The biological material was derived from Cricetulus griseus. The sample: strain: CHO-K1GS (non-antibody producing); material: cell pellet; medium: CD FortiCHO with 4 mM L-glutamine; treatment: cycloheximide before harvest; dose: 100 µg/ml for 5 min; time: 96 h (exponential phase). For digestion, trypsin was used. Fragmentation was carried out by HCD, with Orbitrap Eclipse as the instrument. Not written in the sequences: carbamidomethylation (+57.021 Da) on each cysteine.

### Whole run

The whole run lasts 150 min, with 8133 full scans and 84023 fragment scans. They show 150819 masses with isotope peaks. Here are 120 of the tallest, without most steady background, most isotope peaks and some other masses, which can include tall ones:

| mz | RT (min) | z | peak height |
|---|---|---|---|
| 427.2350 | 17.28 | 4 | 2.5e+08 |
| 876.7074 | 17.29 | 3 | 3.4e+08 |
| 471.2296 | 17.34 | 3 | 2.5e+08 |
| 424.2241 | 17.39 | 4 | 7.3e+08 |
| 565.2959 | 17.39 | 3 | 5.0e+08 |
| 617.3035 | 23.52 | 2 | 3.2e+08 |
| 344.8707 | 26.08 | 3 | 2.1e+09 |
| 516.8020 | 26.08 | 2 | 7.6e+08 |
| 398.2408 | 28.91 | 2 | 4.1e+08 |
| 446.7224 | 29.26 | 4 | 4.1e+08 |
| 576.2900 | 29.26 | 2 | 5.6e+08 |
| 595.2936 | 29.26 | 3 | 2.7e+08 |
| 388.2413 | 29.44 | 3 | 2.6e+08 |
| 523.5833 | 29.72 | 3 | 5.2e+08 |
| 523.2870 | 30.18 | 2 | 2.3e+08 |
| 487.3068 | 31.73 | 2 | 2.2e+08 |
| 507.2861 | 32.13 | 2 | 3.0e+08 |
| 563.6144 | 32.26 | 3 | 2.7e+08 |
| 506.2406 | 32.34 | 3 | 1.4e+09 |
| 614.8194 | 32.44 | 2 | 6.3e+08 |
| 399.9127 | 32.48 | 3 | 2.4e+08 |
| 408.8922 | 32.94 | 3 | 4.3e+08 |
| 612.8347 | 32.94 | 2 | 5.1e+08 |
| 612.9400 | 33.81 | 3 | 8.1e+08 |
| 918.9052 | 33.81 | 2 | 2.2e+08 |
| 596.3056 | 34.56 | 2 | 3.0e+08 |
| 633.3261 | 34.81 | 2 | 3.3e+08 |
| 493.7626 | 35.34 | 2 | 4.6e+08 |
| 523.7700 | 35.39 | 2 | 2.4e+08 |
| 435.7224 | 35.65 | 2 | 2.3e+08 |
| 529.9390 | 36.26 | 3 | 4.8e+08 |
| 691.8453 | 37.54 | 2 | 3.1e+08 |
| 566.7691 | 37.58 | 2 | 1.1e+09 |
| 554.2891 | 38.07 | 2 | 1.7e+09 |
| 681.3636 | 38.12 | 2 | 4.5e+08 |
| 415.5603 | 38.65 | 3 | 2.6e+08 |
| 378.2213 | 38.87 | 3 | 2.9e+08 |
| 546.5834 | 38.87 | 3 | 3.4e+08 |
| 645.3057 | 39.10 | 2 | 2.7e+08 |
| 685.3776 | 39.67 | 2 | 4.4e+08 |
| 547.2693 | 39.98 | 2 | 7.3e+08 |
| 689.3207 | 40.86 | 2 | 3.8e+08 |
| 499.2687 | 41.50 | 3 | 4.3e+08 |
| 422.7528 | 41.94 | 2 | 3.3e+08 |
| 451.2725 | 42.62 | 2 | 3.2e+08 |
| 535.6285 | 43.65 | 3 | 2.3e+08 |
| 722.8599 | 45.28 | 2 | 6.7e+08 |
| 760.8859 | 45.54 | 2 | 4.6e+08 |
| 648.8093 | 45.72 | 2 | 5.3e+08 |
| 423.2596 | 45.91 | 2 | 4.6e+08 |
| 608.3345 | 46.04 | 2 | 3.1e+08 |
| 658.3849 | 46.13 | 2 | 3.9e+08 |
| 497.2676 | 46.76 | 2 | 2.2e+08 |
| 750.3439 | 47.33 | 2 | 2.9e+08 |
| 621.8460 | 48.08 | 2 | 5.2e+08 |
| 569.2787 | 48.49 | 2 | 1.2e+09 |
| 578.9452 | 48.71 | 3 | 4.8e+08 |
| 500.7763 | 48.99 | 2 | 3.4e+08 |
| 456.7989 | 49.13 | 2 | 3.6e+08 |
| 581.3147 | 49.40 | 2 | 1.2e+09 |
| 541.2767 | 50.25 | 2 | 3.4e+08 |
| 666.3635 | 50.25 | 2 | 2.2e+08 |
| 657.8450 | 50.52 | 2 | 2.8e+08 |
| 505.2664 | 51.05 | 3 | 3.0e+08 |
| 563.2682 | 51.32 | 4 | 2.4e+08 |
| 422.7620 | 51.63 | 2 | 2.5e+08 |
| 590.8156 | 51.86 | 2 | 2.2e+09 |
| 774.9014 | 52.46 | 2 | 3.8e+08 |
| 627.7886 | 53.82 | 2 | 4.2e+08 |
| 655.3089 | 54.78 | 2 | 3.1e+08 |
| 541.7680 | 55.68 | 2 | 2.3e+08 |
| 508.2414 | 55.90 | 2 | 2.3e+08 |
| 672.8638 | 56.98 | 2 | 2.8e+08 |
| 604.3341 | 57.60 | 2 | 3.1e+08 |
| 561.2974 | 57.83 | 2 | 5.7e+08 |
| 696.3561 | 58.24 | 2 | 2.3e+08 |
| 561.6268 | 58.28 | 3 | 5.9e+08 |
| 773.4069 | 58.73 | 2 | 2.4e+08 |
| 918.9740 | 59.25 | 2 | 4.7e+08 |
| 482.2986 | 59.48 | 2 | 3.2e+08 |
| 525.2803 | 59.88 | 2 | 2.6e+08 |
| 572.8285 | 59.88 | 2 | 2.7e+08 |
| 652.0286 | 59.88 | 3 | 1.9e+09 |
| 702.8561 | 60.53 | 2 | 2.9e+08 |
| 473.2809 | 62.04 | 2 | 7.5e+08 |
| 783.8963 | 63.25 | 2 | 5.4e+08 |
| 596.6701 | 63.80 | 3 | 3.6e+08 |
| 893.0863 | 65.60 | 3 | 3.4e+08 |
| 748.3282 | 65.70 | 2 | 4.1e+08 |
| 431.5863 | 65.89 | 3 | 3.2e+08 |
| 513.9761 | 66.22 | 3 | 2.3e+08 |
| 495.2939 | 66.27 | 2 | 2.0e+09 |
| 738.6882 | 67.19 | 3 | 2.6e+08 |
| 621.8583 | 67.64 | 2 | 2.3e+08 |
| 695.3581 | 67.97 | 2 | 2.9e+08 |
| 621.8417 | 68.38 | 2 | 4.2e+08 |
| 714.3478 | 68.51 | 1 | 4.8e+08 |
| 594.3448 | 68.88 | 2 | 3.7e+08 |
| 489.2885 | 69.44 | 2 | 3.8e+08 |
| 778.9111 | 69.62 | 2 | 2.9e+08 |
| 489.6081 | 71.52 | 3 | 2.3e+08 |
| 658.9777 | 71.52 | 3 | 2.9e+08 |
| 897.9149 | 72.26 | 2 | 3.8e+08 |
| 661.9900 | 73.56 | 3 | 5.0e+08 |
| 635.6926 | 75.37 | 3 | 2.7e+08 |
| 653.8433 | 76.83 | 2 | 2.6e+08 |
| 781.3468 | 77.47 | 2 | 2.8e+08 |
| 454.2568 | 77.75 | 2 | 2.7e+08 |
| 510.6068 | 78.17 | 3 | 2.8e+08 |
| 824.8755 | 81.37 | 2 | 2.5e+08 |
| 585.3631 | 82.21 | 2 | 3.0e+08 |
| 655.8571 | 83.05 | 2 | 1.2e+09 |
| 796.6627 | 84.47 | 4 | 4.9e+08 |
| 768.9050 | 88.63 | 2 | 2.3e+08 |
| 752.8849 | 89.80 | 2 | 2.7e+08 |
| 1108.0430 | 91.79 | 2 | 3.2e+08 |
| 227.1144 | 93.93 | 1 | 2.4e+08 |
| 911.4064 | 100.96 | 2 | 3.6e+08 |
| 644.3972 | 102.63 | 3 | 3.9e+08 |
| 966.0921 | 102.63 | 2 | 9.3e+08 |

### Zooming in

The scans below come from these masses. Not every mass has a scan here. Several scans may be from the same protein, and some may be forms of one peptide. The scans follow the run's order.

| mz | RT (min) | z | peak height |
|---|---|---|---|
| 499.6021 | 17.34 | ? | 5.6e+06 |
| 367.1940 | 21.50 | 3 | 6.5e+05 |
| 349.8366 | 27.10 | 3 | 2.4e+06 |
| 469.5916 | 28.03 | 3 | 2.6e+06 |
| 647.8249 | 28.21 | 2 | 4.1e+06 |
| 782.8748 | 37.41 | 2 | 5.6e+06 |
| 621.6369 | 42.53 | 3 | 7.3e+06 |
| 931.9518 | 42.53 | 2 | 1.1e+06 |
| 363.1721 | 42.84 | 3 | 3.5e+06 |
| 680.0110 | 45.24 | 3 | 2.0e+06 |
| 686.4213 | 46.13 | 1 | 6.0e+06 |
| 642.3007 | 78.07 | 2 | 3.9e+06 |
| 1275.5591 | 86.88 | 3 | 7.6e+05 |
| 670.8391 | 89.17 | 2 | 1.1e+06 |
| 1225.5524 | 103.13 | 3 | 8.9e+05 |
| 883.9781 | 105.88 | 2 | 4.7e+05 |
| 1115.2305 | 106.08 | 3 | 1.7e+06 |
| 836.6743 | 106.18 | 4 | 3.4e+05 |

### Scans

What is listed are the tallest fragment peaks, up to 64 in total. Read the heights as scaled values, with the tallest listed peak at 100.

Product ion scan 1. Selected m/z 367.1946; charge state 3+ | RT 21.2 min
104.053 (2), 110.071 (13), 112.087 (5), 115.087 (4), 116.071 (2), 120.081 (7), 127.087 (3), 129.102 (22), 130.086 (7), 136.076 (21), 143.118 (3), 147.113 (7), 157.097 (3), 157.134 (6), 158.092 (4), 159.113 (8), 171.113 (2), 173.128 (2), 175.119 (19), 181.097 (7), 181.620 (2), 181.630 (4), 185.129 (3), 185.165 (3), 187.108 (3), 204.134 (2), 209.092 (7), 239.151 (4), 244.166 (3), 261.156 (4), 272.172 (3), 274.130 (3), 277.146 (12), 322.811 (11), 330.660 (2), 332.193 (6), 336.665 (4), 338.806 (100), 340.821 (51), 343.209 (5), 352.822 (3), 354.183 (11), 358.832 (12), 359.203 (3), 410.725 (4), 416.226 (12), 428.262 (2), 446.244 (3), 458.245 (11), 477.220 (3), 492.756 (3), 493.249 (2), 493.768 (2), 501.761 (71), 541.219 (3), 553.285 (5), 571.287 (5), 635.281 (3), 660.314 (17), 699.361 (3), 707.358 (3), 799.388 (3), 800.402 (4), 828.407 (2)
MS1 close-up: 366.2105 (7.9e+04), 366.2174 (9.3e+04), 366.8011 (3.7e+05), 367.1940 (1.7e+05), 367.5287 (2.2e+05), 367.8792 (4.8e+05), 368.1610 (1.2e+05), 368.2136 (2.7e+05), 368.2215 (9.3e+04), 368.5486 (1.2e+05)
Ranked matches:
  PSVRPMQER: 95%
Source protein: OCIA domain-containing protein 1 (Ociad1, G3IEB4)
Identified fragments:
104.053 2 Imm-M
110.071 13 ?
112.087 5 Imm-R-NH3
115.087 4 ?
116.071 2 ?
120.081 7 ?
127.087 3 ?
129.102 22 ?
130.086 7 ?
136.076 21 ?
143.118 3 ?
147.113 7 ?
157.097 3 a2
157.134 6 ?
158.092 4 y1-NH3
159.113 8 ?
171.113 2 ?
173.128 2 ?
175.119 19 y1
181.097 7 ?
181.620 2 ?
181.630 4 ?
185.129 3 ?
185.165 3 ?
187.108 3 ?
204.134 2 ?
209.092 7 ?
239.151 4 ?
244.166 3 ?
261.156 4 ?
272.172 3 ?
274.130 3 ?
277.146 12 ?
322.811 11 ?
330.660 2 y5++
332.193 6 ?
336.665 4 ?
338.806 100 ?
340.821 51 ?
343.209 5 SVR internal
352.822 3 ?
354.183 11 ?
358.832 12 ?
359.203 3 ?
410.725 4 ?
416.226 12 ?
428.262 2 ?
446.244 3 ?
458.245 11 y7++
477.220 3 ?
492.756 3 y8-H2O++
493.249 2 y8-NH3++
493.768 2 ?
501.761 71 y8++
541.219 3 ?
553.285 5 ?
571.287 5 ?
635.281 3 ?
660.314 17 y5
699.361 3 ?
707.358 3 ?
799.388 3 y6-NH3
800.402 4 ?
828.407 2 ?

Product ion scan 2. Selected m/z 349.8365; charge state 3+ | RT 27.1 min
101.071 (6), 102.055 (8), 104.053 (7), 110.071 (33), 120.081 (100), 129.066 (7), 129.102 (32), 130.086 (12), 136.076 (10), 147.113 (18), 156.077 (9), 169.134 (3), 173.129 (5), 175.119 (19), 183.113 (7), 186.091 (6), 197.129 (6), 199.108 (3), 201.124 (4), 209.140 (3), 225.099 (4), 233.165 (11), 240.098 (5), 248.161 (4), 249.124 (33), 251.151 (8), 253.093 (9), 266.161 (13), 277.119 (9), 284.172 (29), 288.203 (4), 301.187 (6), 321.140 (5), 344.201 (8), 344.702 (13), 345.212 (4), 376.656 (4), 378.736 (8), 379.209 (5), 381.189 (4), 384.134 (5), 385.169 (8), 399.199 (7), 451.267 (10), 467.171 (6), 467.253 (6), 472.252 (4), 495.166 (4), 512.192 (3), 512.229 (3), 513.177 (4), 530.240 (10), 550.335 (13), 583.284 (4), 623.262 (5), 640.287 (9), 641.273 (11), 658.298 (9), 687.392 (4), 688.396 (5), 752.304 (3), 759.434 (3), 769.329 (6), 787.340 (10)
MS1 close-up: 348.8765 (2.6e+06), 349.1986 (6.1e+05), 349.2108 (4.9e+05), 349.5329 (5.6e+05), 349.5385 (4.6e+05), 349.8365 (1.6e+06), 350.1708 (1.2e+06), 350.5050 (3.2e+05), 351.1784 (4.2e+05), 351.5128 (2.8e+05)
Ranked matches:
  IFEQMDHK: 99%
Source protein: Tight junction protein 2 (LOC107976993, A0A8C2MZK3)
Identified fragments:
101.071 6 Imm-Q
102.055 8 Imm-E
104.053 7 Imm-M
110.071 33 Imm-H
120.081 100 Imm-F
129.066 7 ?
129.102 32 y1-H2O
130.086 12 y1-NH3
136.076 10 ?
147.113 18 y1
156.077 9 ?
169.134 3 ?
173.129 5 ?
175.119 19 ?
183.113 7 ?
186.091 6 ?
197.129 6 ?
199.108 3 ?
201.124 4 ?
209.140 3 ?
225.099 4 DH-CO internal
233.165 11 a2
240.098 5 ?
248.161 4 ?
249.124 33 FE-CO internal
251.151 8 ?
253.093 9 DH internal
266.161 13 y2-H2O
277.119 9 FE internal
284.172 29 y2
288.203 4 ?
301.187 6 ?
321.140 5 y5-NH3++
344.201 8 ?
344.702 13 ?
345.212 4 ?
376.656 4 ?
378.736 8 ?
379.209 5 ?
381.189 4 y3-H2O
384.134 5 MDH internal
385.169 8 y6-H2O++
399.199 7 y3
451.267 10 ?
467.171 6 ?
467.253 6 ?
472.252 4 ?
495.166 4 ?
512.192 3 QMDH internal
512.229 3 y4-H2O
513.177 4 ?
530.240 10 y4
550.335 13 ?
583.284 4 ?
623.262 5 ?
640.287 9 y5-H2O
641.273 11 y5-NH3
658.298 9 y5
687.392 4 ?
688.396 5 ?
752.304 3 ?
759.434 3 ?
769.329 6 y6-H2O
787.340 10 y6

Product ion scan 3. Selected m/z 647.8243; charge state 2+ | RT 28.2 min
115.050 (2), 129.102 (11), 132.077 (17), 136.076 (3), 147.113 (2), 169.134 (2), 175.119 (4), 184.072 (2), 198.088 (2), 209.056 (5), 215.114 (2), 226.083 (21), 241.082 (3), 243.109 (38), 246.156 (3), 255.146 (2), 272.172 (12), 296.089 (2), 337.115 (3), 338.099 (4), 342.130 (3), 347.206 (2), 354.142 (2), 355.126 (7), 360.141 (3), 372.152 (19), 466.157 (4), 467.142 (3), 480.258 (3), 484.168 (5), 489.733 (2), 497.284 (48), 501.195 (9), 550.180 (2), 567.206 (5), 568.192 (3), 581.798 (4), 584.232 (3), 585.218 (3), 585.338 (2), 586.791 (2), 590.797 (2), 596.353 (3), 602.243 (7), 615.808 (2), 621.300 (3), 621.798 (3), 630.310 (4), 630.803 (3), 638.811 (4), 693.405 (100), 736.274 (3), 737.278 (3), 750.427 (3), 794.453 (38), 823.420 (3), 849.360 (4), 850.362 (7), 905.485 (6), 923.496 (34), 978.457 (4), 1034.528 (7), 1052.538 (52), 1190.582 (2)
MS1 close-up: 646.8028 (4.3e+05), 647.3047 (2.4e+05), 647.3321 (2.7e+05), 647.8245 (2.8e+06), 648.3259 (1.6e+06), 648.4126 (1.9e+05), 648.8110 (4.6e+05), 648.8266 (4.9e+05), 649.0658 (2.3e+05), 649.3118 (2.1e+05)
Ranked matches:
  NQEETPVPQPR: 99%
Source protein: Tight junction protein 2 (LOC107976993, A0A8C2MZK3)
Identified fragments:
115.050 2 ?
129.102 11 ?
132.077 17 ?
136.076 3 ?
147.113 2 ?
169.134 2 ?
175.119 4 y1
184.072 2 ?
198.088 2 ?
209.056 5 ?
215.114 2 a2
226.083 21 b2-NH3
241.082 3 ?
243.109 38 b2
246.156 3 ?
255.146 2 y2-NH3
272.172 12 y2
296.089 2 ?
337.115 3 ?
338.099 4 ?
342.130 3 EET-H2O internal
347.206 2 y6++
354.142 2 b3-H2O
355.126 7 b3-NH3
360.141 3 EET internal
372.152 19 b3
466.157 4 ?
467.142 3 ?
480.258 3 y4-NH3
484.168 5 b4-NH3
489.733 2 ?
497.284 48 y4
501.195 9 b4
550.180 2 ?
567.206 5 ?
568.192 3 ?
581.798 4 y10-H2O++
584.232 3 b5-H2O
585.218 3 b5-NH3
585.338 2 ?
586.791 2 ?
590.797 2 y10++
596.353 3 y5
602.243 7 b5
615.808 2 ?
621.300 3 ?
621.798 3 ?
630.310 4 ?
630.803 3 ?
638.811 4 ?
693.405 100 y6
736.274 3 ?
737.278 3 ?
750.427 3 ?
794.453 38 y7
823.420 3 ?
849.360 4 ?
850.362 7 ?
905.485 6 y8-H2O
923.496 34 y8
978.457 4 ?
1034.528 7 y9-H2O
1052.538 52 y9
1190.582 2 ?

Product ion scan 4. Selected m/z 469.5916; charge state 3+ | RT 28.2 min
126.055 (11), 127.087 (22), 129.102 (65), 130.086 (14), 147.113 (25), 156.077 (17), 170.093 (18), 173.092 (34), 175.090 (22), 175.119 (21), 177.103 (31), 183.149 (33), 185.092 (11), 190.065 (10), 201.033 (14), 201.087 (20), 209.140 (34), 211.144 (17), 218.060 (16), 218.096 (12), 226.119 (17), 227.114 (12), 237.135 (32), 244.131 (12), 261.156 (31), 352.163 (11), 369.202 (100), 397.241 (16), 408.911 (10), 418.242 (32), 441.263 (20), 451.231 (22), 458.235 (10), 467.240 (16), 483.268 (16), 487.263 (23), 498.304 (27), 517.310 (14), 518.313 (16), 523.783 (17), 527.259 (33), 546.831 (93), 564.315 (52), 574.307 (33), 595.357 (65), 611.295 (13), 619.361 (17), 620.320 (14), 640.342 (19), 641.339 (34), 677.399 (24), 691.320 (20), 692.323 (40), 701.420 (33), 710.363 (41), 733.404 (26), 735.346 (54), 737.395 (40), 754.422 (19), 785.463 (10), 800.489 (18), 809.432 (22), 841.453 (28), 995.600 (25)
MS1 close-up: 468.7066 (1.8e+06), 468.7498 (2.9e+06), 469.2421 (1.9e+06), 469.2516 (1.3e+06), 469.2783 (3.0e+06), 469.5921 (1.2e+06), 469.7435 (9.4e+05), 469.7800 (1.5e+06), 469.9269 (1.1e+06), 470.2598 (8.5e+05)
Ranked matches:
  GCPPPIAVKPASGR: 90%
Source protein: Tight junction protein 2 (LOC107976993, A0A8C2MZK3)
Identified fragments:
126.055 11 ?
127.087 22 ?
129.102 65 ?
130.086 14 ?
147.113 25 ?
156.077 17 ?
170.093 18 ?
173.092 34 ?
175.090 22 ?
175.119 21 y1
177.103 31 ?
183.149 33 ?
185.092 11 ?
190.065 10 a2
201.033 14 ?
201.087 20 ?
209.140 34 ?
211.144 17 ?
218.060 16 b2
218.096 12 ?
226.119 17 ?
227.114 12 ?
237.135 32 ?
244.131 12 ?
261.156 31 ?
352.163 11 ?
369.202 100 ?
397.241 16 y12+++
408.911 10 ?
418.242 32 ?
441.263 20 y9-NH3++
451.231 22 ?
458.235 10 ?
467.240 16 ?
483.268 16 ?
487.263 23 y5
498.304 27 y10++
517.310 14 ?
518.313 16 ?
523.783 17 ?
527.259 33 ?
546.831 93 y11++
564.315 52 ?
574.307 33 ?
595.357 65 y12++
611.295 13 ?
619.361 17 ?
620.320 14 ?
640.342 19 ?
641.339 34 ?
677.399 24 ?
691.320 20 ?
692.323 40 ?
701.420 33 ?
710.363 41 ?
733.404 26 ?
735.346 54 ?
737.395 40 ?
754.422 19 ?
785.463 10 y8
800.489 18 ?
809.432 22 ?
841.453 28 ?
995.600 25 y10
Looks chimeric with: HVDVLINK, 2+, precursor 469.28. Ions: y1 147.11, b2 237.14, y2 261.16, b3 352.16, b4 451.23, b5 564.32, b6 677.40, y6 701.42, y7 800.49

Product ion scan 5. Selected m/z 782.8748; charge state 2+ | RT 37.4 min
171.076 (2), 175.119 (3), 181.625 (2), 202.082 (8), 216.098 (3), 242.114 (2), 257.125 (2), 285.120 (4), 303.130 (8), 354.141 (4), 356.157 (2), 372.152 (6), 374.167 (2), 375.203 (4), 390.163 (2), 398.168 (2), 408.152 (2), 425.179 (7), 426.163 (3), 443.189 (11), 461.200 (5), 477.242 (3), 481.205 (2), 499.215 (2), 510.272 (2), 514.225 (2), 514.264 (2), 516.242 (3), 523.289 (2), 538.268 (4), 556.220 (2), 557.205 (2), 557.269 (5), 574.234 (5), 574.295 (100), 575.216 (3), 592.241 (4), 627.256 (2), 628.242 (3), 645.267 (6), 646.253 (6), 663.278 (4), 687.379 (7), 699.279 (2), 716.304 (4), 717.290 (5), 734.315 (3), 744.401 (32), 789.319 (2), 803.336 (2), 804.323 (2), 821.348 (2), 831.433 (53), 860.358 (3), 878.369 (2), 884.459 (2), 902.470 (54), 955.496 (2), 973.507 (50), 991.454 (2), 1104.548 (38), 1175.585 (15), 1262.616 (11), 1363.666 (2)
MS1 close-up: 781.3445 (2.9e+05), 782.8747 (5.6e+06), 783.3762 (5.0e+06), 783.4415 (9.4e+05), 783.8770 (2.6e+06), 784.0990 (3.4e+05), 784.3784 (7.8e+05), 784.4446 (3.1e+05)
Ranked matches:
  SNTSAMAASGIPGGSTR: 99%
Source protein: Tight junction protein 2 (LOC107976993, A0A8C2MZK3)
Identified fragments:
171.076 2 ?
175.119 3 y1
181.625 2 ?
202.082 8 b2
216.098 3 NT internal
242.114 2 ?
257.125 2 ?
285.120 4 b3-H2O
303.130 8 b3
354.141 4 ?
356.157 2 ?
372.152 6 b4-H2O
374.167 2 NTSA internal
375.203 4 ?
390.163 2 b4
398.168 2 ?
408.152 2 ?
425.179 7 ?
426.163 3 ?
443.189 11 b5-H2O
461.200 5 b5
477.242 3 y5
481.205 2 ?
499.215 2 ?
510.272 2 ?
514.225 2 ?
514.264 2 ?
516.242 3 ?
523.289 2 ?
538.268 4 ?
556.220 2 ?
557.205 2 ?
557.269 5 y6-NH3
574.234 5 b6-H2O
574.295 100 y6
575.216 3 b6-NH3
592.241 4 b6
627.256 2 ?
628.242 3 ?
645.267 6 b7-H2O
646.253 6 b7-NH3
663.278 4 b7
687.379 7 y7
699.279 2 ?
716.304 4 b8-H2O
717.290 5 b8-NH3
734.315 3 b8
744.401 32 y8
789.319 2 ?
803.336 2 b9-H2O
804.323 2 b9-NH3
821.348 2 b9
831.433 53 y9
860.358 3 b10-H2O
878.369 2 b10
884.459 2 y10-H2O
902.470 54 y10
955.496 2 y11-H2O
973.507 50 y11
991.454 2 b11
1104.548 38 y12
1175.585 15 y13
1262.616 11 y14
1363.666 2 y15

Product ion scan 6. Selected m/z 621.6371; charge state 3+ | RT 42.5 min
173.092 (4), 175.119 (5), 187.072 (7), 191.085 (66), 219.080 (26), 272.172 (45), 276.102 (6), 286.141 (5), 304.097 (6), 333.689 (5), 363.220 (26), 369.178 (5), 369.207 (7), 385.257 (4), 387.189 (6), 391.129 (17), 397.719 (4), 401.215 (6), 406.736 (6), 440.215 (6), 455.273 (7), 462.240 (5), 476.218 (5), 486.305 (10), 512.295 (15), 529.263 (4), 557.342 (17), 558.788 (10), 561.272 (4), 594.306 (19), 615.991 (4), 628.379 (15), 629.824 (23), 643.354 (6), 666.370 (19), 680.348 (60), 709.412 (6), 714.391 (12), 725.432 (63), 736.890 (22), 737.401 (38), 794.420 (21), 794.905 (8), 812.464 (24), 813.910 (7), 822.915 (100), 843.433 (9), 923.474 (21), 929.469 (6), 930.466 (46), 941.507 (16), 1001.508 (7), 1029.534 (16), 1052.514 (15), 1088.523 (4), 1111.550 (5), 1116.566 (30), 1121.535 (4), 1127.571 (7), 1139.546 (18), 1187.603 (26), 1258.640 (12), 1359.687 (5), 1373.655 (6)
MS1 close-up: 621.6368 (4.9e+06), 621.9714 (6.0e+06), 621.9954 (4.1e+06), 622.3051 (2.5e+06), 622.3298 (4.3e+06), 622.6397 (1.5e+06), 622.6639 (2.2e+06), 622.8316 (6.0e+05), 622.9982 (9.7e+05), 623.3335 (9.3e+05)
Ranked matches:
  SMGDITAASVSEANKEPR: 99%
Source protein: Tight junction protein 2 (LOC107976993, A0A8C2MZK3)
Identified fragments:
173.092 4 TA internal
175.119 5 y1
187.072 7 ?
191.085 66 a2
219.080 26 b2
272.172 45 y2
276.102 6 b3
286.141 5 GDI internal
304.097 6 MGD internal
333.689 5 ?
363.220 26 ?
369.178 5 ?
369.207 7 ?
385.257 4 ?
387.189 6 GDIT internal
391.129 17 b4
397.719 4 ?
401.215 6 y3
406.736 6 ?
440.215 6 ?
455.273 7 ?
462.240 5 ?
476.218 5 ?
486.305 10 ?
512.295 15 ?
529.263 4 ?
557.342 17 ?
558.788 10 y10++
561.272 4 ?
594.306 19 y11++
615.991 4 ?
628.379 15 ?
629.824 23 y12++
643.354 6 y5
666.370 19 ?
680.348 60 y13++
709.412 6 ?
714.391 12 y6
725.432 63 ?
736.890 22 y14++
737.401 38 ?
794.420 21 ?
794.905 8 ?
812.464 24 ?
813.910 7 y16-H2O++
822.915 100 y16++
843.433 9 y7
923.474 21 ?
929.469 6 ?
930.466 46 y8
941.507 16 ?
1001.508 7 ?
1029.534 16 y9
1052.514 15 ?
1088.523 4 ?
1111.550 5 ?
1116.566 30 y10
1121.535 4 ?
1127.571 7 ?
1139.546 18 ?
1187.603 26 y11
1258.640 12 y12
1359.687 5 y13
1373.655 6 ?
Looks chimeric with: RGLGAGPGAGEESPAATLPR, 3+, precursor 622.00. Ions: y3 385.26, b5 455.27, y4 486.31, b6 512.30, y5 557.34, y6 628.38, b8 666.37, y7 725.43, y8 812.46, b11 923.47, y9 941.51, b12 1052.51, y11 1127.57, b13 1139.55

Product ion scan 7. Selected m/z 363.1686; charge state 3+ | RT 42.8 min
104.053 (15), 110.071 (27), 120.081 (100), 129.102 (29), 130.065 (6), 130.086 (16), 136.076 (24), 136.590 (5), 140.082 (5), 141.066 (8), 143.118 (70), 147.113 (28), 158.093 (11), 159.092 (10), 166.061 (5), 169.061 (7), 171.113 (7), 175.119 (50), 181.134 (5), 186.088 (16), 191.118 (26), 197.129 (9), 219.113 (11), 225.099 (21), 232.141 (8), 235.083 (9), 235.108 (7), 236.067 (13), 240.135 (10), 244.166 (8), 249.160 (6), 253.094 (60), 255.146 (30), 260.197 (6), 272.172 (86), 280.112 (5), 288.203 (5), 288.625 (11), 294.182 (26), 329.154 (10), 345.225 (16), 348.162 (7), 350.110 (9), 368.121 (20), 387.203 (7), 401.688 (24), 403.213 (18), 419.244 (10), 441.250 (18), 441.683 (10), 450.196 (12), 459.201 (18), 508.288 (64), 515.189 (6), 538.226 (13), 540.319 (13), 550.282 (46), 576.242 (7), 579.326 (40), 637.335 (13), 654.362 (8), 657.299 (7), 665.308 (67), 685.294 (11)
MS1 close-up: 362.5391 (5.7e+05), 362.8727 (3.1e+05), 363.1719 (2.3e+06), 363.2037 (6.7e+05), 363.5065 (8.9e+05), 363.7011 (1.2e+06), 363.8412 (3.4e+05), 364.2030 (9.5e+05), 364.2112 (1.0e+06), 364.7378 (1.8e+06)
Ranked matches:
  GLDHDFMPR: 90%
Source protein: Tight junction protein 2 (LOC107976993, A0A8C2MZK3)
Identified fragments:
104.053 15 Imm-M
110.071 27 Imm-H
120.081 100 Imm-F
129.102 29 ?
130.065 6 ?
130.086 16 ?
136.076 24 ?
136.590 5 y2++
140.082 5 ?
141.066 8 ?
143.118 70 a2
147.113 28 ?
158.093 11 y1-NH3
159.092 10 ?
166.061 5 ?
169.061 7 ?
171.113 7 b2
175.119 50 y1
181.134 5 ?
186.088 16 ?
191.118 26 ?
197.129 9 ?
219.113 11 ?
225.099 21 DH-CO internal
232.141 8 ?
235.083 9 ?
235.108 7 ?
236.067 13 ?
240.135 10 ?
244.166 8 ?
249.160 6 ?
253.094 60 DH internal
255.146 30 y2-NH3
260.197 6 ?
272.172 86 y2
280.112 5 ?
288.203 5 ?
288.625 11 ?
294.182 26 ?
329.154 10 ?
345.225 16 ?
348.162 7 ?
350.110 9 ?
368.121 20 DHD internal
387.203 7 ?
401.688 24 y6++
403.213 18 y3
419.244 10 ?
441.250 18 ?
441.683 10 ?
450.196 12 y7-H2O++
459.201 18 y7++
508.288 64 ?
515.189 6 DHDF internal
538.226 13 b5
540.319 13 ?
550.282 46 y4
576.242 7 ?
579.326 40 ?
637.335 13 ?
654.362 8 ?
657.299 7 a6
665.308 67 y5
685.294 11 b6

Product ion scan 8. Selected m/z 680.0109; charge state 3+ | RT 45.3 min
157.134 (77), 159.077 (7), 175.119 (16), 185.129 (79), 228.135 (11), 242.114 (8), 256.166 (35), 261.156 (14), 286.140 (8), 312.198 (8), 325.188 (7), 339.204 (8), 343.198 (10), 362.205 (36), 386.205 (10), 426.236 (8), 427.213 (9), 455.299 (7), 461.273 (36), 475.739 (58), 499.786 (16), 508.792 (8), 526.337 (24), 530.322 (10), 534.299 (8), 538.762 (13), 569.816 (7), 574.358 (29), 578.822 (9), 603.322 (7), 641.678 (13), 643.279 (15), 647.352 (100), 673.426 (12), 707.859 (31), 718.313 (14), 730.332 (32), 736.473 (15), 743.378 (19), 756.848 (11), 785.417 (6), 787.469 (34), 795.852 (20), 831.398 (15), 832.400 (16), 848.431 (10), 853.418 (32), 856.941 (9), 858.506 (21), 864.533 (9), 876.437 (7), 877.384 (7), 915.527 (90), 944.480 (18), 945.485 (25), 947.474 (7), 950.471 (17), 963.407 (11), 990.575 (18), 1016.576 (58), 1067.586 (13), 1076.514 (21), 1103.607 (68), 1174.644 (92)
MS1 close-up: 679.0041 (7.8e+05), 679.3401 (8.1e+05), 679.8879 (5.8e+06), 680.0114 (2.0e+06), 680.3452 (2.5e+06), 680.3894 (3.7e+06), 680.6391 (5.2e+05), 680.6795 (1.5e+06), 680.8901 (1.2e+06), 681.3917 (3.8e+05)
Ranked matches:
  KVQVAPLQGS[+79.9663]PPLSHEDR: 95%
Source protein: Tight junction protein 2 (LOC107976993, A0A8C2MZK3)
Identified fragments:
157.134 77 ?
159.077 7 ?
175.119 16 y1
185.129 79 ?
228.135 11 ?
242.114 8 ?
256.166 35 ?
261.156 14 ?
286.140 8 ?
312.198 8 b6++
325.188 7 ?
339.204 8 b3-NH3
343.198 10 ?
362.205 36 ?
386.205 10 ?
426.236 8 ?
427.213 9 y7++
455.299 7 b4
461.273 36 ?
475.739 58 y8++
499.786 16 ?
508.792 8 ?
526.337 24 b5
530.322 10 ?
534.299 8 ?
538.762 13 y10-H3PO4++
569.816 7 ?
574.358 29 ?
578.822 9 ?
603.322 7 ?
641.678 13 ?
643.279 15 y5
647.352 100 precursor-H3PO4+++
673.426 12 ?
707.859 31 y13-H3PO4++
718.313 14 ?
730.332 32 ?
736.473 15 b7
743.378 19 y14-H3PO4++
756.848 11 y13++
785.417 6 ?
787.469 34 ?
795.852 20 ?
831.398 15 ?
832.400 16 ?
848.431 10 ?
853.418 32 y7
856.941 9 y16-H3PO4++
858.506 21 ?
864.533 9 b8
876.437 7 ?
877.384 7 ?
915.527 90 ?
944.480 18 ?
945.485 25 ?
947.474 7 ?
950.471 17 y8
963.407 11 ?
990.575 18 b10-H3PO4
1016.576 58 ?
1067.586 13 ?
1076.514 21 y10-H3PO4
1103.607 68 ?
1174.644 92 ?

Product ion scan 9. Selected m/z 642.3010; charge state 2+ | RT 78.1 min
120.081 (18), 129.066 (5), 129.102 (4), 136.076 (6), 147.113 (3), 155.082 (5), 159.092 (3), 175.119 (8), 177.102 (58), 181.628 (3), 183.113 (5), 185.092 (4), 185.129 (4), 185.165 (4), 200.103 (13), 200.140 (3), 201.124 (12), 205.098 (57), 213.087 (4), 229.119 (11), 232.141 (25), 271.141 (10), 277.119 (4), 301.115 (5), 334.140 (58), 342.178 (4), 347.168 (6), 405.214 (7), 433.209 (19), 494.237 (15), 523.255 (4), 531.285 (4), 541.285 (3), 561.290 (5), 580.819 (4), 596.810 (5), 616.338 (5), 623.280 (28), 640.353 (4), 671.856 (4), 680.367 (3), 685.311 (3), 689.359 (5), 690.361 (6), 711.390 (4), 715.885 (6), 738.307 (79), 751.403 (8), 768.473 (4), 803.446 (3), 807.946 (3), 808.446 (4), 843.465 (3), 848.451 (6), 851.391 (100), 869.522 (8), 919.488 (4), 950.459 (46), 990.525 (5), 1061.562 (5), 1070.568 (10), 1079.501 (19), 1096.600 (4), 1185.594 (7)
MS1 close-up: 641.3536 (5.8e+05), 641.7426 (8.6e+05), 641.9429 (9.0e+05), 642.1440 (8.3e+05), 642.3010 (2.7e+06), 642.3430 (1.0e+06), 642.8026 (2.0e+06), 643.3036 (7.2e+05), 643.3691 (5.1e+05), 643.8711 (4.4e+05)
Ranked matches:
  GFEVIDEFDGR: 99%
Source protein: Tight junction protein 2 (LOC107976993, A0A8C2MZK3)
Identified fragments:
120.081 18 Imm-F
129.066 5 ?
129.102 4 ?
136.076 6 ?
147.113 3 ?
155.082 5 ?
159.092 3 ?
175.119 8 y1
177.102 58 a2
181.628 3 ?
183.113 5 ?
185.092 4 ?
185.129 4 ?
185.165 4 ?
200.103 13 ?
200.140 3 ?
201.124 12 EV-CO internal
205.098 57 b2
213.087 4 ?
229.119 11 EV internal
232.141 25 y2
271.141 10 ?
277.119 4 FE internal
301.115 5 ?
334.140 58 b3
342.178 4 ?
347.168 6 y3
405.214 7 a4
433.209 19 b4
494.237 15 y4
523.255 4 ?
531.285 4 ?
541.285 3 ?
561.290 5 ?
580.819 4 ?
596.810 5 ?
616.338 5 ?
623.280 28 y5
640.353 4 ?
671.856 4 ?
680.367 3 ?
685.311 3 ?
689.359 5 ?
690.361 6 ?
711.390 4 ?
715.885 6 ?
738.307 79 y6
751.403 8 ?
768.473 4 ?
803.446 3 ?
807.946 3 ?
808.446 4 ?
843.465 3 ?
848.451 6 ?
851.391 100 y7
869.522 8 ?
919.488 4 ?
950.459 46 y8
990.525 5 ?
1061.562 5 ?
1070.568 10 ?
1079.501 19 y9
1096.600 4 ?
1185.594 7 ?

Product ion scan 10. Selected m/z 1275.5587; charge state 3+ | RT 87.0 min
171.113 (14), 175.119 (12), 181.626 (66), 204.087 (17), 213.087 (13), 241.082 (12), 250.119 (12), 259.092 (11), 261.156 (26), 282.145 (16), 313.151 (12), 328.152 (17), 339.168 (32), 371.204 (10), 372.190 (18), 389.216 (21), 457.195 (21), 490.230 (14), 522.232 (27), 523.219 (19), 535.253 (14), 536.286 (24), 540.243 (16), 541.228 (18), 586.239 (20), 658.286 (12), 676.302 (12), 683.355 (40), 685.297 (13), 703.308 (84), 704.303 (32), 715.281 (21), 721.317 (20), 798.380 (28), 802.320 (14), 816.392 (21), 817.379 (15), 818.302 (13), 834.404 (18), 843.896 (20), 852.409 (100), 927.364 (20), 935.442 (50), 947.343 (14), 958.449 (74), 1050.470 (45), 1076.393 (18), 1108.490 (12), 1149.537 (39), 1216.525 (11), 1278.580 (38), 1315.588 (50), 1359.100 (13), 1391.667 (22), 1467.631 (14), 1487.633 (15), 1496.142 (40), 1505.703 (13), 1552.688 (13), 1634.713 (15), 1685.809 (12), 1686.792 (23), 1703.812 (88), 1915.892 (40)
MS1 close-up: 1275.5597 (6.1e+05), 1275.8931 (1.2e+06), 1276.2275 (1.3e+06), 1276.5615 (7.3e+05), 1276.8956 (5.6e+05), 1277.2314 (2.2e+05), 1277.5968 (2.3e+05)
Ranked matches:
  EGLGSNYLGGCSPTEEEEPDPTNLEVDHDFFQNK: 99%
Source protein: FAD-dependent oxidoreductase domain-containing protein 1 (Foxred1, G3HFJ3)
Identified fragments:
171.113 14 GL internal
175.119 12 ?
181.626 66 ?
204.087 17 ?
213.087 13 PD internal
241.082 12 EE-H2O internal
250.119 12 ?
259.092 11 EE internal
261.156 26 y2
282.145 16 b3-H2O
313.151 12 PTN internal
328.152 17 PTE internal
339.168 32 b4-H2O
371.204 10 y3-H2O
372.190 18 y3-NH3
389.216 21 y3
457.195 21 PTEE internal
490.230 14 ?
522.232 27 ?
523.219 19 ?
535.253 14 ?
536.286 24 y4
540.243 16 b6-H2O
541.228 18 b6-NH3
586.239 20 PTEEE internal
658.286 12 ?
676.302 12 ?
683.355 40 y5
685.297 13 ?
703.308 84 b7-H2O
704.303 32 ?
715.281 21 PTEEEE internal
721.317 20 b7
798.380 28 y6
802.320 14 ?
816.392 21 b8-H2O
817.379 15 b8-NH3
818.302 13 ?
834.404 18 b8
843.896 20 y14-NH3++
852.409 100 y14++
927.364 20 ?
935.442 50 y7
947.343 14 ?
958.449 74 y16++
1050.470 45 y8
1076.393 18 ?
1108.490 12 ?
1149.537 39 y9
1216.525 11 y20++
1278.580 38 y10
1315.588 50 y22++
1359.100 13 y23++
1391.667 22 y11
1467.631 14 y25++
1487.633 15 y26-NH3++
1496.142 40 y26++
1505.703 13 y12
1552.688 13 y27++
1634.713 15 ?
1685.809 12 y14-H2O
1686.792 23 y14-NH3
1703.812 88 y14
1915.892 40 y16

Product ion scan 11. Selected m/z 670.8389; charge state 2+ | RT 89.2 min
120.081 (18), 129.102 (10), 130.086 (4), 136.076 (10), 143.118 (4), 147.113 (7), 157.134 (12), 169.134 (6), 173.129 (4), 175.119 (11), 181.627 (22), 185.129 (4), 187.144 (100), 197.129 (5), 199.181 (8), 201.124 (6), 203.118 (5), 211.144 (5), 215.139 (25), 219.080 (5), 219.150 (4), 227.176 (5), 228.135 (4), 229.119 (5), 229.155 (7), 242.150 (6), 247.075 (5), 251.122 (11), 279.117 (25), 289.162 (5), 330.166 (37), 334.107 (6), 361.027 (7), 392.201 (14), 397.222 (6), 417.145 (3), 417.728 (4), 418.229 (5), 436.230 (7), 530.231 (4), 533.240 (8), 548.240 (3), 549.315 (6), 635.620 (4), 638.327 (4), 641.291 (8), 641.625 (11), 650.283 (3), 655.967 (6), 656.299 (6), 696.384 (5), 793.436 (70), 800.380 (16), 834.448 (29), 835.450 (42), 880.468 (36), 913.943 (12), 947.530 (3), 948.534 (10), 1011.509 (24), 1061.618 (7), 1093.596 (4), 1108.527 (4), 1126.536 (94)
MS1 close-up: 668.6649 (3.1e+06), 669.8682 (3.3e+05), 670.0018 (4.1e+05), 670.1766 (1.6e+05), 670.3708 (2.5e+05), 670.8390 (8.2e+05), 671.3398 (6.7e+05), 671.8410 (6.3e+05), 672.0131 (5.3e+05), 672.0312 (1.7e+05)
Ranked matches:
  TIDMSPFLFNR: 99%
Source protein: FAD-dependent oxidoreductase domain-containing protein 1 (Foxred1, G3HFJ3)
Identified fragments:
120.081 18 Imm-F
129.102 10 ?
130.086 4 ?
136.076 10 ?
143.118 4 ?
147.113 7 ?
157.134 12 ?
169.134 6 ?
173.129 4 ?
175.119 11 y1
181.627 22 ?
185.129 4 ?
187.144 100 a2
197.129 5 b2-H2O
199.181 8 ?
201.124 6 ID-CO internal
203.118 5 ?
211.144 5 ?
215.139 25 b2
219.080 5 MS internal
219.150 4 ?
227.176 5 ?
228.135 4 ?
229.119 5 ID internal
229.155 7 ?
242.150 6 ?
247.075 5 DM internal
251.122 11 ?
279.117 25 ?
289.162 5 y2
330.166 37 b3
334.107 6 DMS internal
361.027 7 ?
392.201 14 ?
397.222 6 y6++
417.145 3 ?
417.728 4 ?
418.229 5 ?
436.230 7 y3
530.231 4 b5-H2O
533.240 8 ?
548.240 3 b5
549.315 6 y4
635.620 4 ?
638.327 4 ?
641.291 8 ?
641.625 11 ?
650.283 3 ?
655.967 6 ?
656.299 6 ?
696.384 5 y5
793.436 70 y6
800.380 16 ?
834.448 29 ?
835.450 42 ?
880.468 36 y7
913.943 12 ?
947.530 3 ?
948.534 10 ?
1011.509 24 y8
1061.618 7 ?
1093.596 4 ?
1108.527 4 y9-H2O
1126.536 94 y9

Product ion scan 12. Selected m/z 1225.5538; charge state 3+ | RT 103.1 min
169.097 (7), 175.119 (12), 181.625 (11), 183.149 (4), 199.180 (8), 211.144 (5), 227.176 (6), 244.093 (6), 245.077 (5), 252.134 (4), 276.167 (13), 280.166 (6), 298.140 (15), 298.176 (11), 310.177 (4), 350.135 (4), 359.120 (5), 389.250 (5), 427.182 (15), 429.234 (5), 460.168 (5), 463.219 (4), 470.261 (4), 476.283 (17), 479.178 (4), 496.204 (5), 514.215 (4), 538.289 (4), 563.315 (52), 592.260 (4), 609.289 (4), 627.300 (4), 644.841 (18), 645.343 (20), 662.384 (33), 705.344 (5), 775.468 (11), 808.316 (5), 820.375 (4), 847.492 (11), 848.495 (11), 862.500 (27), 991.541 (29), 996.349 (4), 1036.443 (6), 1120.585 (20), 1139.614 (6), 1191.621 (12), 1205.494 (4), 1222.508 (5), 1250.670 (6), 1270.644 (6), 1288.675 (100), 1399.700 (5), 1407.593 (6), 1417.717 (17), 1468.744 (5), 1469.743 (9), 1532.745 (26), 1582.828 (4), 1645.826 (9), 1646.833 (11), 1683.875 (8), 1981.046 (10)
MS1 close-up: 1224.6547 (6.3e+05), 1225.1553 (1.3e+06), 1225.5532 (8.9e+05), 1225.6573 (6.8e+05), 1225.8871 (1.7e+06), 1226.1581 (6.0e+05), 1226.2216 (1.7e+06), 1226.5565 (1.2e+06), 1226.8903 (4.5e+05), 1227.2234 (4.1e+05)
Ranked matches:
  LISDFEDTDGEGGAYTDNELDEPAEESLVSSITR: 99%
Source protein: Tight junction protein 2 (LOC107976993, A0A8C2MZK3)
Identified fragments:
169.097 7 PA internal
175.119 12 y1
181.625 11 ?
183.149 4 ?
199.180 8 a2
211.144 5 ?
227.176 6 b2
244.093 6 NE internal
245.077 5 ED internal
252.134 4 ?
276.167 13 y2
280.166 6 ?
298.140 15 EPA internal
298.176 11 ?
310.177 4 ?
350.135 4 SDF internal
359.120 5 DNE internal
389.250 5 y3
427.182 15 EPAE internal
429.234 5 b4
460.168 5 TDNE internal
463.219 4 ISDF internal
470.261 4 ?
476.283 17 y4
479.178 4 SDFE internal
496.204 5 ?
514.215 4 PAEES internal
538.289 4 ?
563.315 52 y5
592.260 4 ?
609.289 4 ?
627.300 4 PAEESL internal
644.841 18 y12++
645.343 20 y12++ isotope
662.384 33 y6
705.344 5 b6
775.468 11 y7
808.316 5 ?
820.375 4 b7
847.492 11 ?
848.495 11 ?
862.500 27 y8
991.541 29 y9
996.349 4 ?
1036.443 6 b9
1120.585 20 y10
1139.614 6 ?
1191.621 12 y11
1205.494 4 ?
1222.508 5 b11
1250.670 6 ?
1270.644 6 ?
1288.675 100 y12
1399.700 5 y13-H2O
1407.593 6 b14
1417.717 17 y13
1468.744 5 ?
1469.743 9 ?
1532.745 26 y14
1582.828 4 ?
1645.826 9 y15
1646.833 11 y15 isotope
1683.875 8 ?
1981.046 10 ?

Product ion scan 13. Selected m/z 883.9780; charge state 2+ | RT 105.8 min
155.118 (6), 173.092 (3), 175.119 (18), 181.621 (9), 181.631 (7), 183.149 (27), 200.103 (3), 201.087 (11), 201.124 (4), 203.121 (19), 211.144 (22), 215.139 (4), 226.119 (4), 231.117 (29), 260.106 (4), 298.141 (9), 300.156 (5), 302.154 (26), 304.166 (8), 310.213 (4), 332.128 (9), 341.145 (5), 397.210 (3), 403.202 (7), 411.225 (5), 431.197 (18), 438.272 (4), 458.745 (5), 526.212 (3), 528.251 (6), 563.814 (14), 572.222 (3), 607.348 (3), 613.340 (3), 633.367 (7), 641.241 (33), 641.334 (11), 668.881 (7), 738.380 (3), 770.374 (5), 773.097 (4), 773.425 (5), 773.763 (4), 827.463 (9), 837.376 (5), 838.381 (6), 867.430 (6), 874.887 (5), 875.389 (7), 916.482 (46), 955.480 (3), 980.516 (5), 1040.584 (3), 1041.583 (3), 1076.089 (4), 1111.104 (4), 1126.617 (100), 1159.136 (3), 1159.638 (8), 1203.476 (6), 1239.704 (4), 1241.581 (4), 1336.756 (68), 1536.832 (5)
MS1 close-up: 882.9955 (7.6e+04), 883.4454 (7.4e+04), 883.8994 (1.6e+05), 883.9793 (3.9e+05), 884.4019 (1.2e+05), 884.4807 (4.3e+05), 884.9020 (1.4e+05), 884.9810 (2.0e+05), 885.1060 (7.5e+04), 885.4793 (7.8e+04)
Ranked matches:
  VMAEPIPLPADLMELK: 99%
Source protein: SURF1-like protein (LOC100770865, A0A3L7HDJ2)
Identified fragments:
155.118 6 ?
173.092 3 AE-CO internal
175.119 18 ?
181.621 9 ?
181.631 7 ?
183.149 27 PI-CO internal
200.103 3 ?
201.087 11 AE internal
201.124 4 ?
203.121 19 a2
211.144 22 PI internal
215.139 4 ?
226.119 4 ?
231.117 29 b2
260.106 4 ?
298.141 9 AEP internal
300.156 5 ADL internal
302.154 26 b3
304.166 8 ?
310.213 4 ?
332.128 9 MAE internal
341.145 5 ?
397.210 3 LPAD internal
403.202 7 a4
411.225 5 AEPI internal
431.197 18 b4
438.272 4 ?
458.745 5 y8++
526.212 3 ?
528.251 6 b5
563.814 14 y10++
572.222 3 ?
607.348 3 PLPADL internal
613.340 3 a6
633.367 7 y5
641.241 33 ?
641.334 11 b6
668.881 7 y12++
738.380 3 b7
770.374 5 ?
773.097 4 ?
773.425 5 ?
773.763 4 ?
827.463 9 ?
837.376 5 ?
838.381 6 ?
867.430 6 ?
874.887 5 ?
875.389 7 ?
916.482 46 y8
955.480 3 ?
980.516 5 ?
1040.584 3 ?
1041.583 3 ?
1076.089 4 ?
1111.104 4 ?
1126.617 100 y10
1159.136 3 ?
1159.638 8 ?
1203.476 6 ?
1239.704 4 y11
1241.581 4 ?
1336.756 68 y12
1536.832 5 y14

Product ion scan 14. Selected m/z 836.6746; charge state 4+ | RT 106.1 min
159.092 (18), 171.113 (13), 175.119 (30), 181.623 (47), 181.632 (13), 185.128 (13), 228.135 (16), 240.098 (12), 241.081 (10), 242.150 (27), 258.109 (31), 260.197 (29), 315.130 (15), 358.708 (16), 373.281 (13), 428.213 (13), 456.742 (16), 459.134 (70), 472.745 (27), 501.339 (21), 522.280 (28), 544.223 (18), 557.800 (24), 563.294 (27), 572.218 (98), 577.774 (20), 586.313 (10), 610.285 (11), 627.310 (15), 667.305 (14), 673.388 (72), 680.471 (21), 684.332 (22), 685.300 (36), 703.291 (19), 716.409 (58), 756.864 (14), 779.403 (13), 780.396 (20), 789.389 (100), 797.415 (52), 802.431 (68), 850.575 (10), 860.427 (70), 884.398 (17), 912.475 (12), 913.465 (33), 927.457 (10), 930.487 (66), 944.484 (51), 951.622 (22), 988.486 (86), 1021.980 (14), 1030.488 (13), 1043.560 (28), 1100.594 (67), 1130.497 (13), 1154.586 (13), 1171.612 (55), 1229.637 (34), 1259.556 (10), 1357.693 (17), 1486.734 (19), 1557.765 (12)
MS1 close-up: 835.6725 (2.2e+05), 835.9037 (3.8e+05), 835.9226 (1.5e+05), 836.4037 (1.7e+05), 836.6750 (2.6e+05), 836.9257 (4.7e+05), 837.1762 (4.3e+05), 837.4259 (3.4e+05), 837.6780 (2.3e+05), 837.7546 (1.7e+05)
Ranked matches:
  LAGGNDVGIFVAGIQEGTSAEQEGLQEGDQILK: 99%
Source protein: Tight junction protein 2 (LOC107976993, A0A8C2MZK3)
Identified fragments:
159.092 18 ?
171.113 13 GI internal
175.119 30 ?
181.623 47 ?
181.632 13 ?
185.128 13 b2
228.135 16 VAG internal
240.098 12 QE-H2O internal
241.081 10 ?
242.150 27 b3
258.109 31 QE internal
260.197 29 y2
315.130 15 QEG internal
358.708 16 ?
373.281 13 y3
428.213 13 GIQE internal
456.742 16 y8-H2O++
459.134 70 ?
472.745 27 ?
501.339 21 y4
522.280 28 ?
544.223 18 ?
557.800 24 ?
563.294 27 ?
572.218 98 ?
577.774 20 ?
586.313 10 ?
610.285 11 b7-NH3
627.310 15 b7
667.305 14 b8-NH3
673.388 72 y6
680.471 21 ?
684.332 22 b8
685.300 36 ?
703.291 19 ?
716.409 58 ?
756.864 14 ?
779.403 13 ?
780.396 20 b9-NH3
789.389 100 ?
797.415 52 b9
802.431 68 y7
850.575 10 ?
860.427 70 ?
884.398 17 ?
912.475 12 y8-H2O
913.465 33 y8-NH3
927.457 10 b10-NH3
930.487 66 y8
944.484 51 b10
951.622 22 ?
988.486 86 ?
1021.980 14 y19-NH3++
1030.488 13 y19++
1043.560 28 b11
1100.594 67 y10
1130.497 13 ?
1154.586 13 b13-NH3
1171.612 55 b13
1229.637 34 y11
1259.556 10 ?
1357.693 17 y12
1486.734 19 y13
1557.765 12 y14

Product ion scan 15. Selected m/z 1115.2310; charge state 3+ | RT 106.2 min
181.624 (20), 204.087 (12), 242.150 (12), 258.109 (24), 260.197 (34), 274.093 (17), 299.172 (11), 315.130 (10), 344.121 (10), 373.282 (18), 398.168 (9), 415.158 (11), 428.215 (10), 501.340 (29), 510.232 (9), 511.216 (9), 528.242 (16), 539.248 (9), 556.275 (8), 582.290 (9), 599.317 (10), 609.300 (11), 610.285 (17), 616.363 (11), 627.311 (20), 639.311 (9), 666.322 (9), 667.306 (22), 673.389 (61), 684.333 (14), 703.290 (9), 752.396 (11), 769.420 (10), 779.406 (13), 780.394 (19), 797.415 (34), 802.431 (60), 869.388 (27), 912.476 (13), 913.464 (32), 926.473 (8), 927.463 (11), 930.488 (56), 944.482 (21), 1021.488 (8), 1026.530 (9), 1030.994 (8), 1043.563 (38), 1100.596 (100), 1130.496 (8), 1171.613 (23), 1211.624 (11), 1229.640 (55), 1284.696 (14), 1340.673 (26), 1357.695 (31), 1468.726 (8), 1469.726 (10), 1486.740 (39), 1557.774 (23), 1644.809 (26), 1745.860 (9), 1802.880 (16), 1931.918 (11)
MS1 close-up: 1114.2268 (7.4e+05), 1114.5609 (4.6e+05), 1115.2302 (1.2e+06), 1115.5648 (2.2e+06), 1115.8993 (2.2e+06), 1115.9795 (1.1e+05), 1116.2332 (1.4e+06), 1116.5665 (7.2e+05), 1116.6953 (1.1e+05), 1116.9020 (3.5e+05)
The same neutral mass as scan 14, in a different charge state and at about the same time. Recurring here: that scan's y6, y7, y8, y10, y11, y12, y13 and y14.
Ranked matches:
  LAGGNDVGIFVAGIQEGTSAEQEGLQEGDQILK: 99%
Source protein: Tight junction protein 2 (LOC107976993, A0A8C2MZK3)
Identified fragments:
181.624 20 ?
204.087 12 ?
242.150 12 b3
258.109 24 QE internal
260.197 34 y2
274.093 17 ?
299.172 11 b4
315.130 10 QEG internal
344.121 10 GGND internal
373.282 18 y3
398.168 9 ?
415.158 11 ?
428.215 10 GIQE internal
501.340 29 y4
510.232 9 b6-H2O
511.216 9 b6-NH3
528.242 16 b6
539.248 9 ?
556.275 8 ?
582.290 9 ?
599.317 10 a7
609.300 11 b7-H2O
610.285 17 b7-NH3
616.363 11 y5
627.311 20 b7
639.311 9 ?
666.322 9 b8-H2O
667.306 22 b8-NH3
673.389 61 y6
684.333 14 b8
703.290 9 ?
752.396 11 ?
769.420 10 a9
779.406 13 ?
780.394 19 b9-NH3
797.415 34 b9
802.431 60 y7
869.388 27 ?
912.476 13 y8-H2O
913.464 32 y8-NH3
926.473 8 b10-H2O
927.463 11 b10-NH3
930.488 56 y8
944.482 21 b10
1021.488 8 y19-H2O++
1026.530 9 b11-NH3
1030.994 8 ?
1043.563 38 b11
1100.596 100 y10
1130.496 8 ?
1171.613 23 b13
1211.624 11 y11-H2O
1229.640 55 y11
1284.696 14 b14
1340.673 26 y12-NH3
1357.695 31 y12
1468.726 8 y13-H2O
1469.726 10 y13-NH3
1486.740 39 y13
1557.774 23 y14
1644.809 26 y15
1745.860 9 y16
1802.880 16 y17
1931.918 11 y18

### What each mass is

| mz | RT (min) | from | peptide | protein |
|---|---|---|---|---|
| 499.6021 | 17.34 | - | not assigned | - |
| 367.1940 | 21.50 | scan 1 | PSVRPMQER | Ociad1 |
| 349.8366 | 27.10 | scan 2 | IFEQMDHK | Tight junction protein 2 (A0A8C2MZK3) |
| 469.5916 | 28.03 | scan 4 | GCPPPIAVKPASGR | Tight junction protein 2 (A0A8C2MZK3) |
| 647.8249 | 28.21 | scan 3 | NQEETPVPQPR | Tight junction protein 2 (A0A8C2MZK3) |
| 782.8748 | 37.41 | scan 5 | SNTSAMAASGIPGGSTR | Tight junction protein 2 (A0A8C2MZK3) |
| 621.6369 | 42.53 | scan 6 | SMGDITAASVSEANKEPR | Tight junction protein 2 (A0A8C2MZK3) |
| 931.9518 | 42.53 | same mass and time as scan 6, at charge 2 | SMGDITAASVSEANKEPR | Tight junction protein 2 (A0A8C2MZK3) |
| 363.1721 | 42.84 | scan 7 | GLDHDFMPR | Tight junction protein 2 (A0A8C2MZK3) |
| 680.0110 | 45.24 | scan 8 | KVQVAPLQGS[+79.9663]PPLSHEDR | Tight junction protein 2 (A0A8C2MZK3) |
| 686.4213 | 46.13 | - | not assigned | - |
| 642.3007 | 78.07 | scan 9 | GFEVIDEFDGR | Tight junction protein 2 (A0A8C2MZK3) |
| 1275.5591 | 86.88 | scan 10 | EGLGSNYLGGCSPTEEEEPDPTNLEVDHDFFQNK | Foxred1 |
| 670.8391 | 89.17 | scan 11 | TIDMSPFLFNR | Foxred1 |
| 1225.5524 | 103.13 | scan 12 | LISDFEDTDGEGGAYTDNELDEPAEESLVSSITR | Tight junction protein 2 (A0A8C2MZK3) |
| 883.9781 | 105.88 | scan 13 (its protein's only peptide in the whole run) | VMAEPIPLPADLMELK | SURF1-like protein (A0A3L7HDJ2) (rests on one peptide) |
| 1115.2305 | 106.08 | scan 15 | LAGGNDVGIFVAGIQEGTSAEQEGLQEGDQILK | Tight junction protein 2 (A0A8C2MZK3) |
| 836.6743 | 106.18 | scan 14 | LAGGNDVGIFVAGIQEGTSAEQEGLQEGDQILK | Tight junction protein 2 (A0A8C2MZK3) |

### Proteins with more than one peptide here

- Scans 2, 3, 4, 5, 6, 7, 8, 9, 12, 14 and 15: 10 peptides of Tight junction protein 2 (LOC107976993, A0A8C2MZK3). These scans cover residues 121-149, 221-229, 462-490, 526-558, 919-952, 1013-1043 and 1080-1087 of its 1184 residues.
- Scans 10 and 11: 2 peptides of FAD-dependent oxidoreductase domain-containing protein 1 (Foxred1, G3HFJ3). These scans cover residues 354-387 and 464-474 of its 487 residues.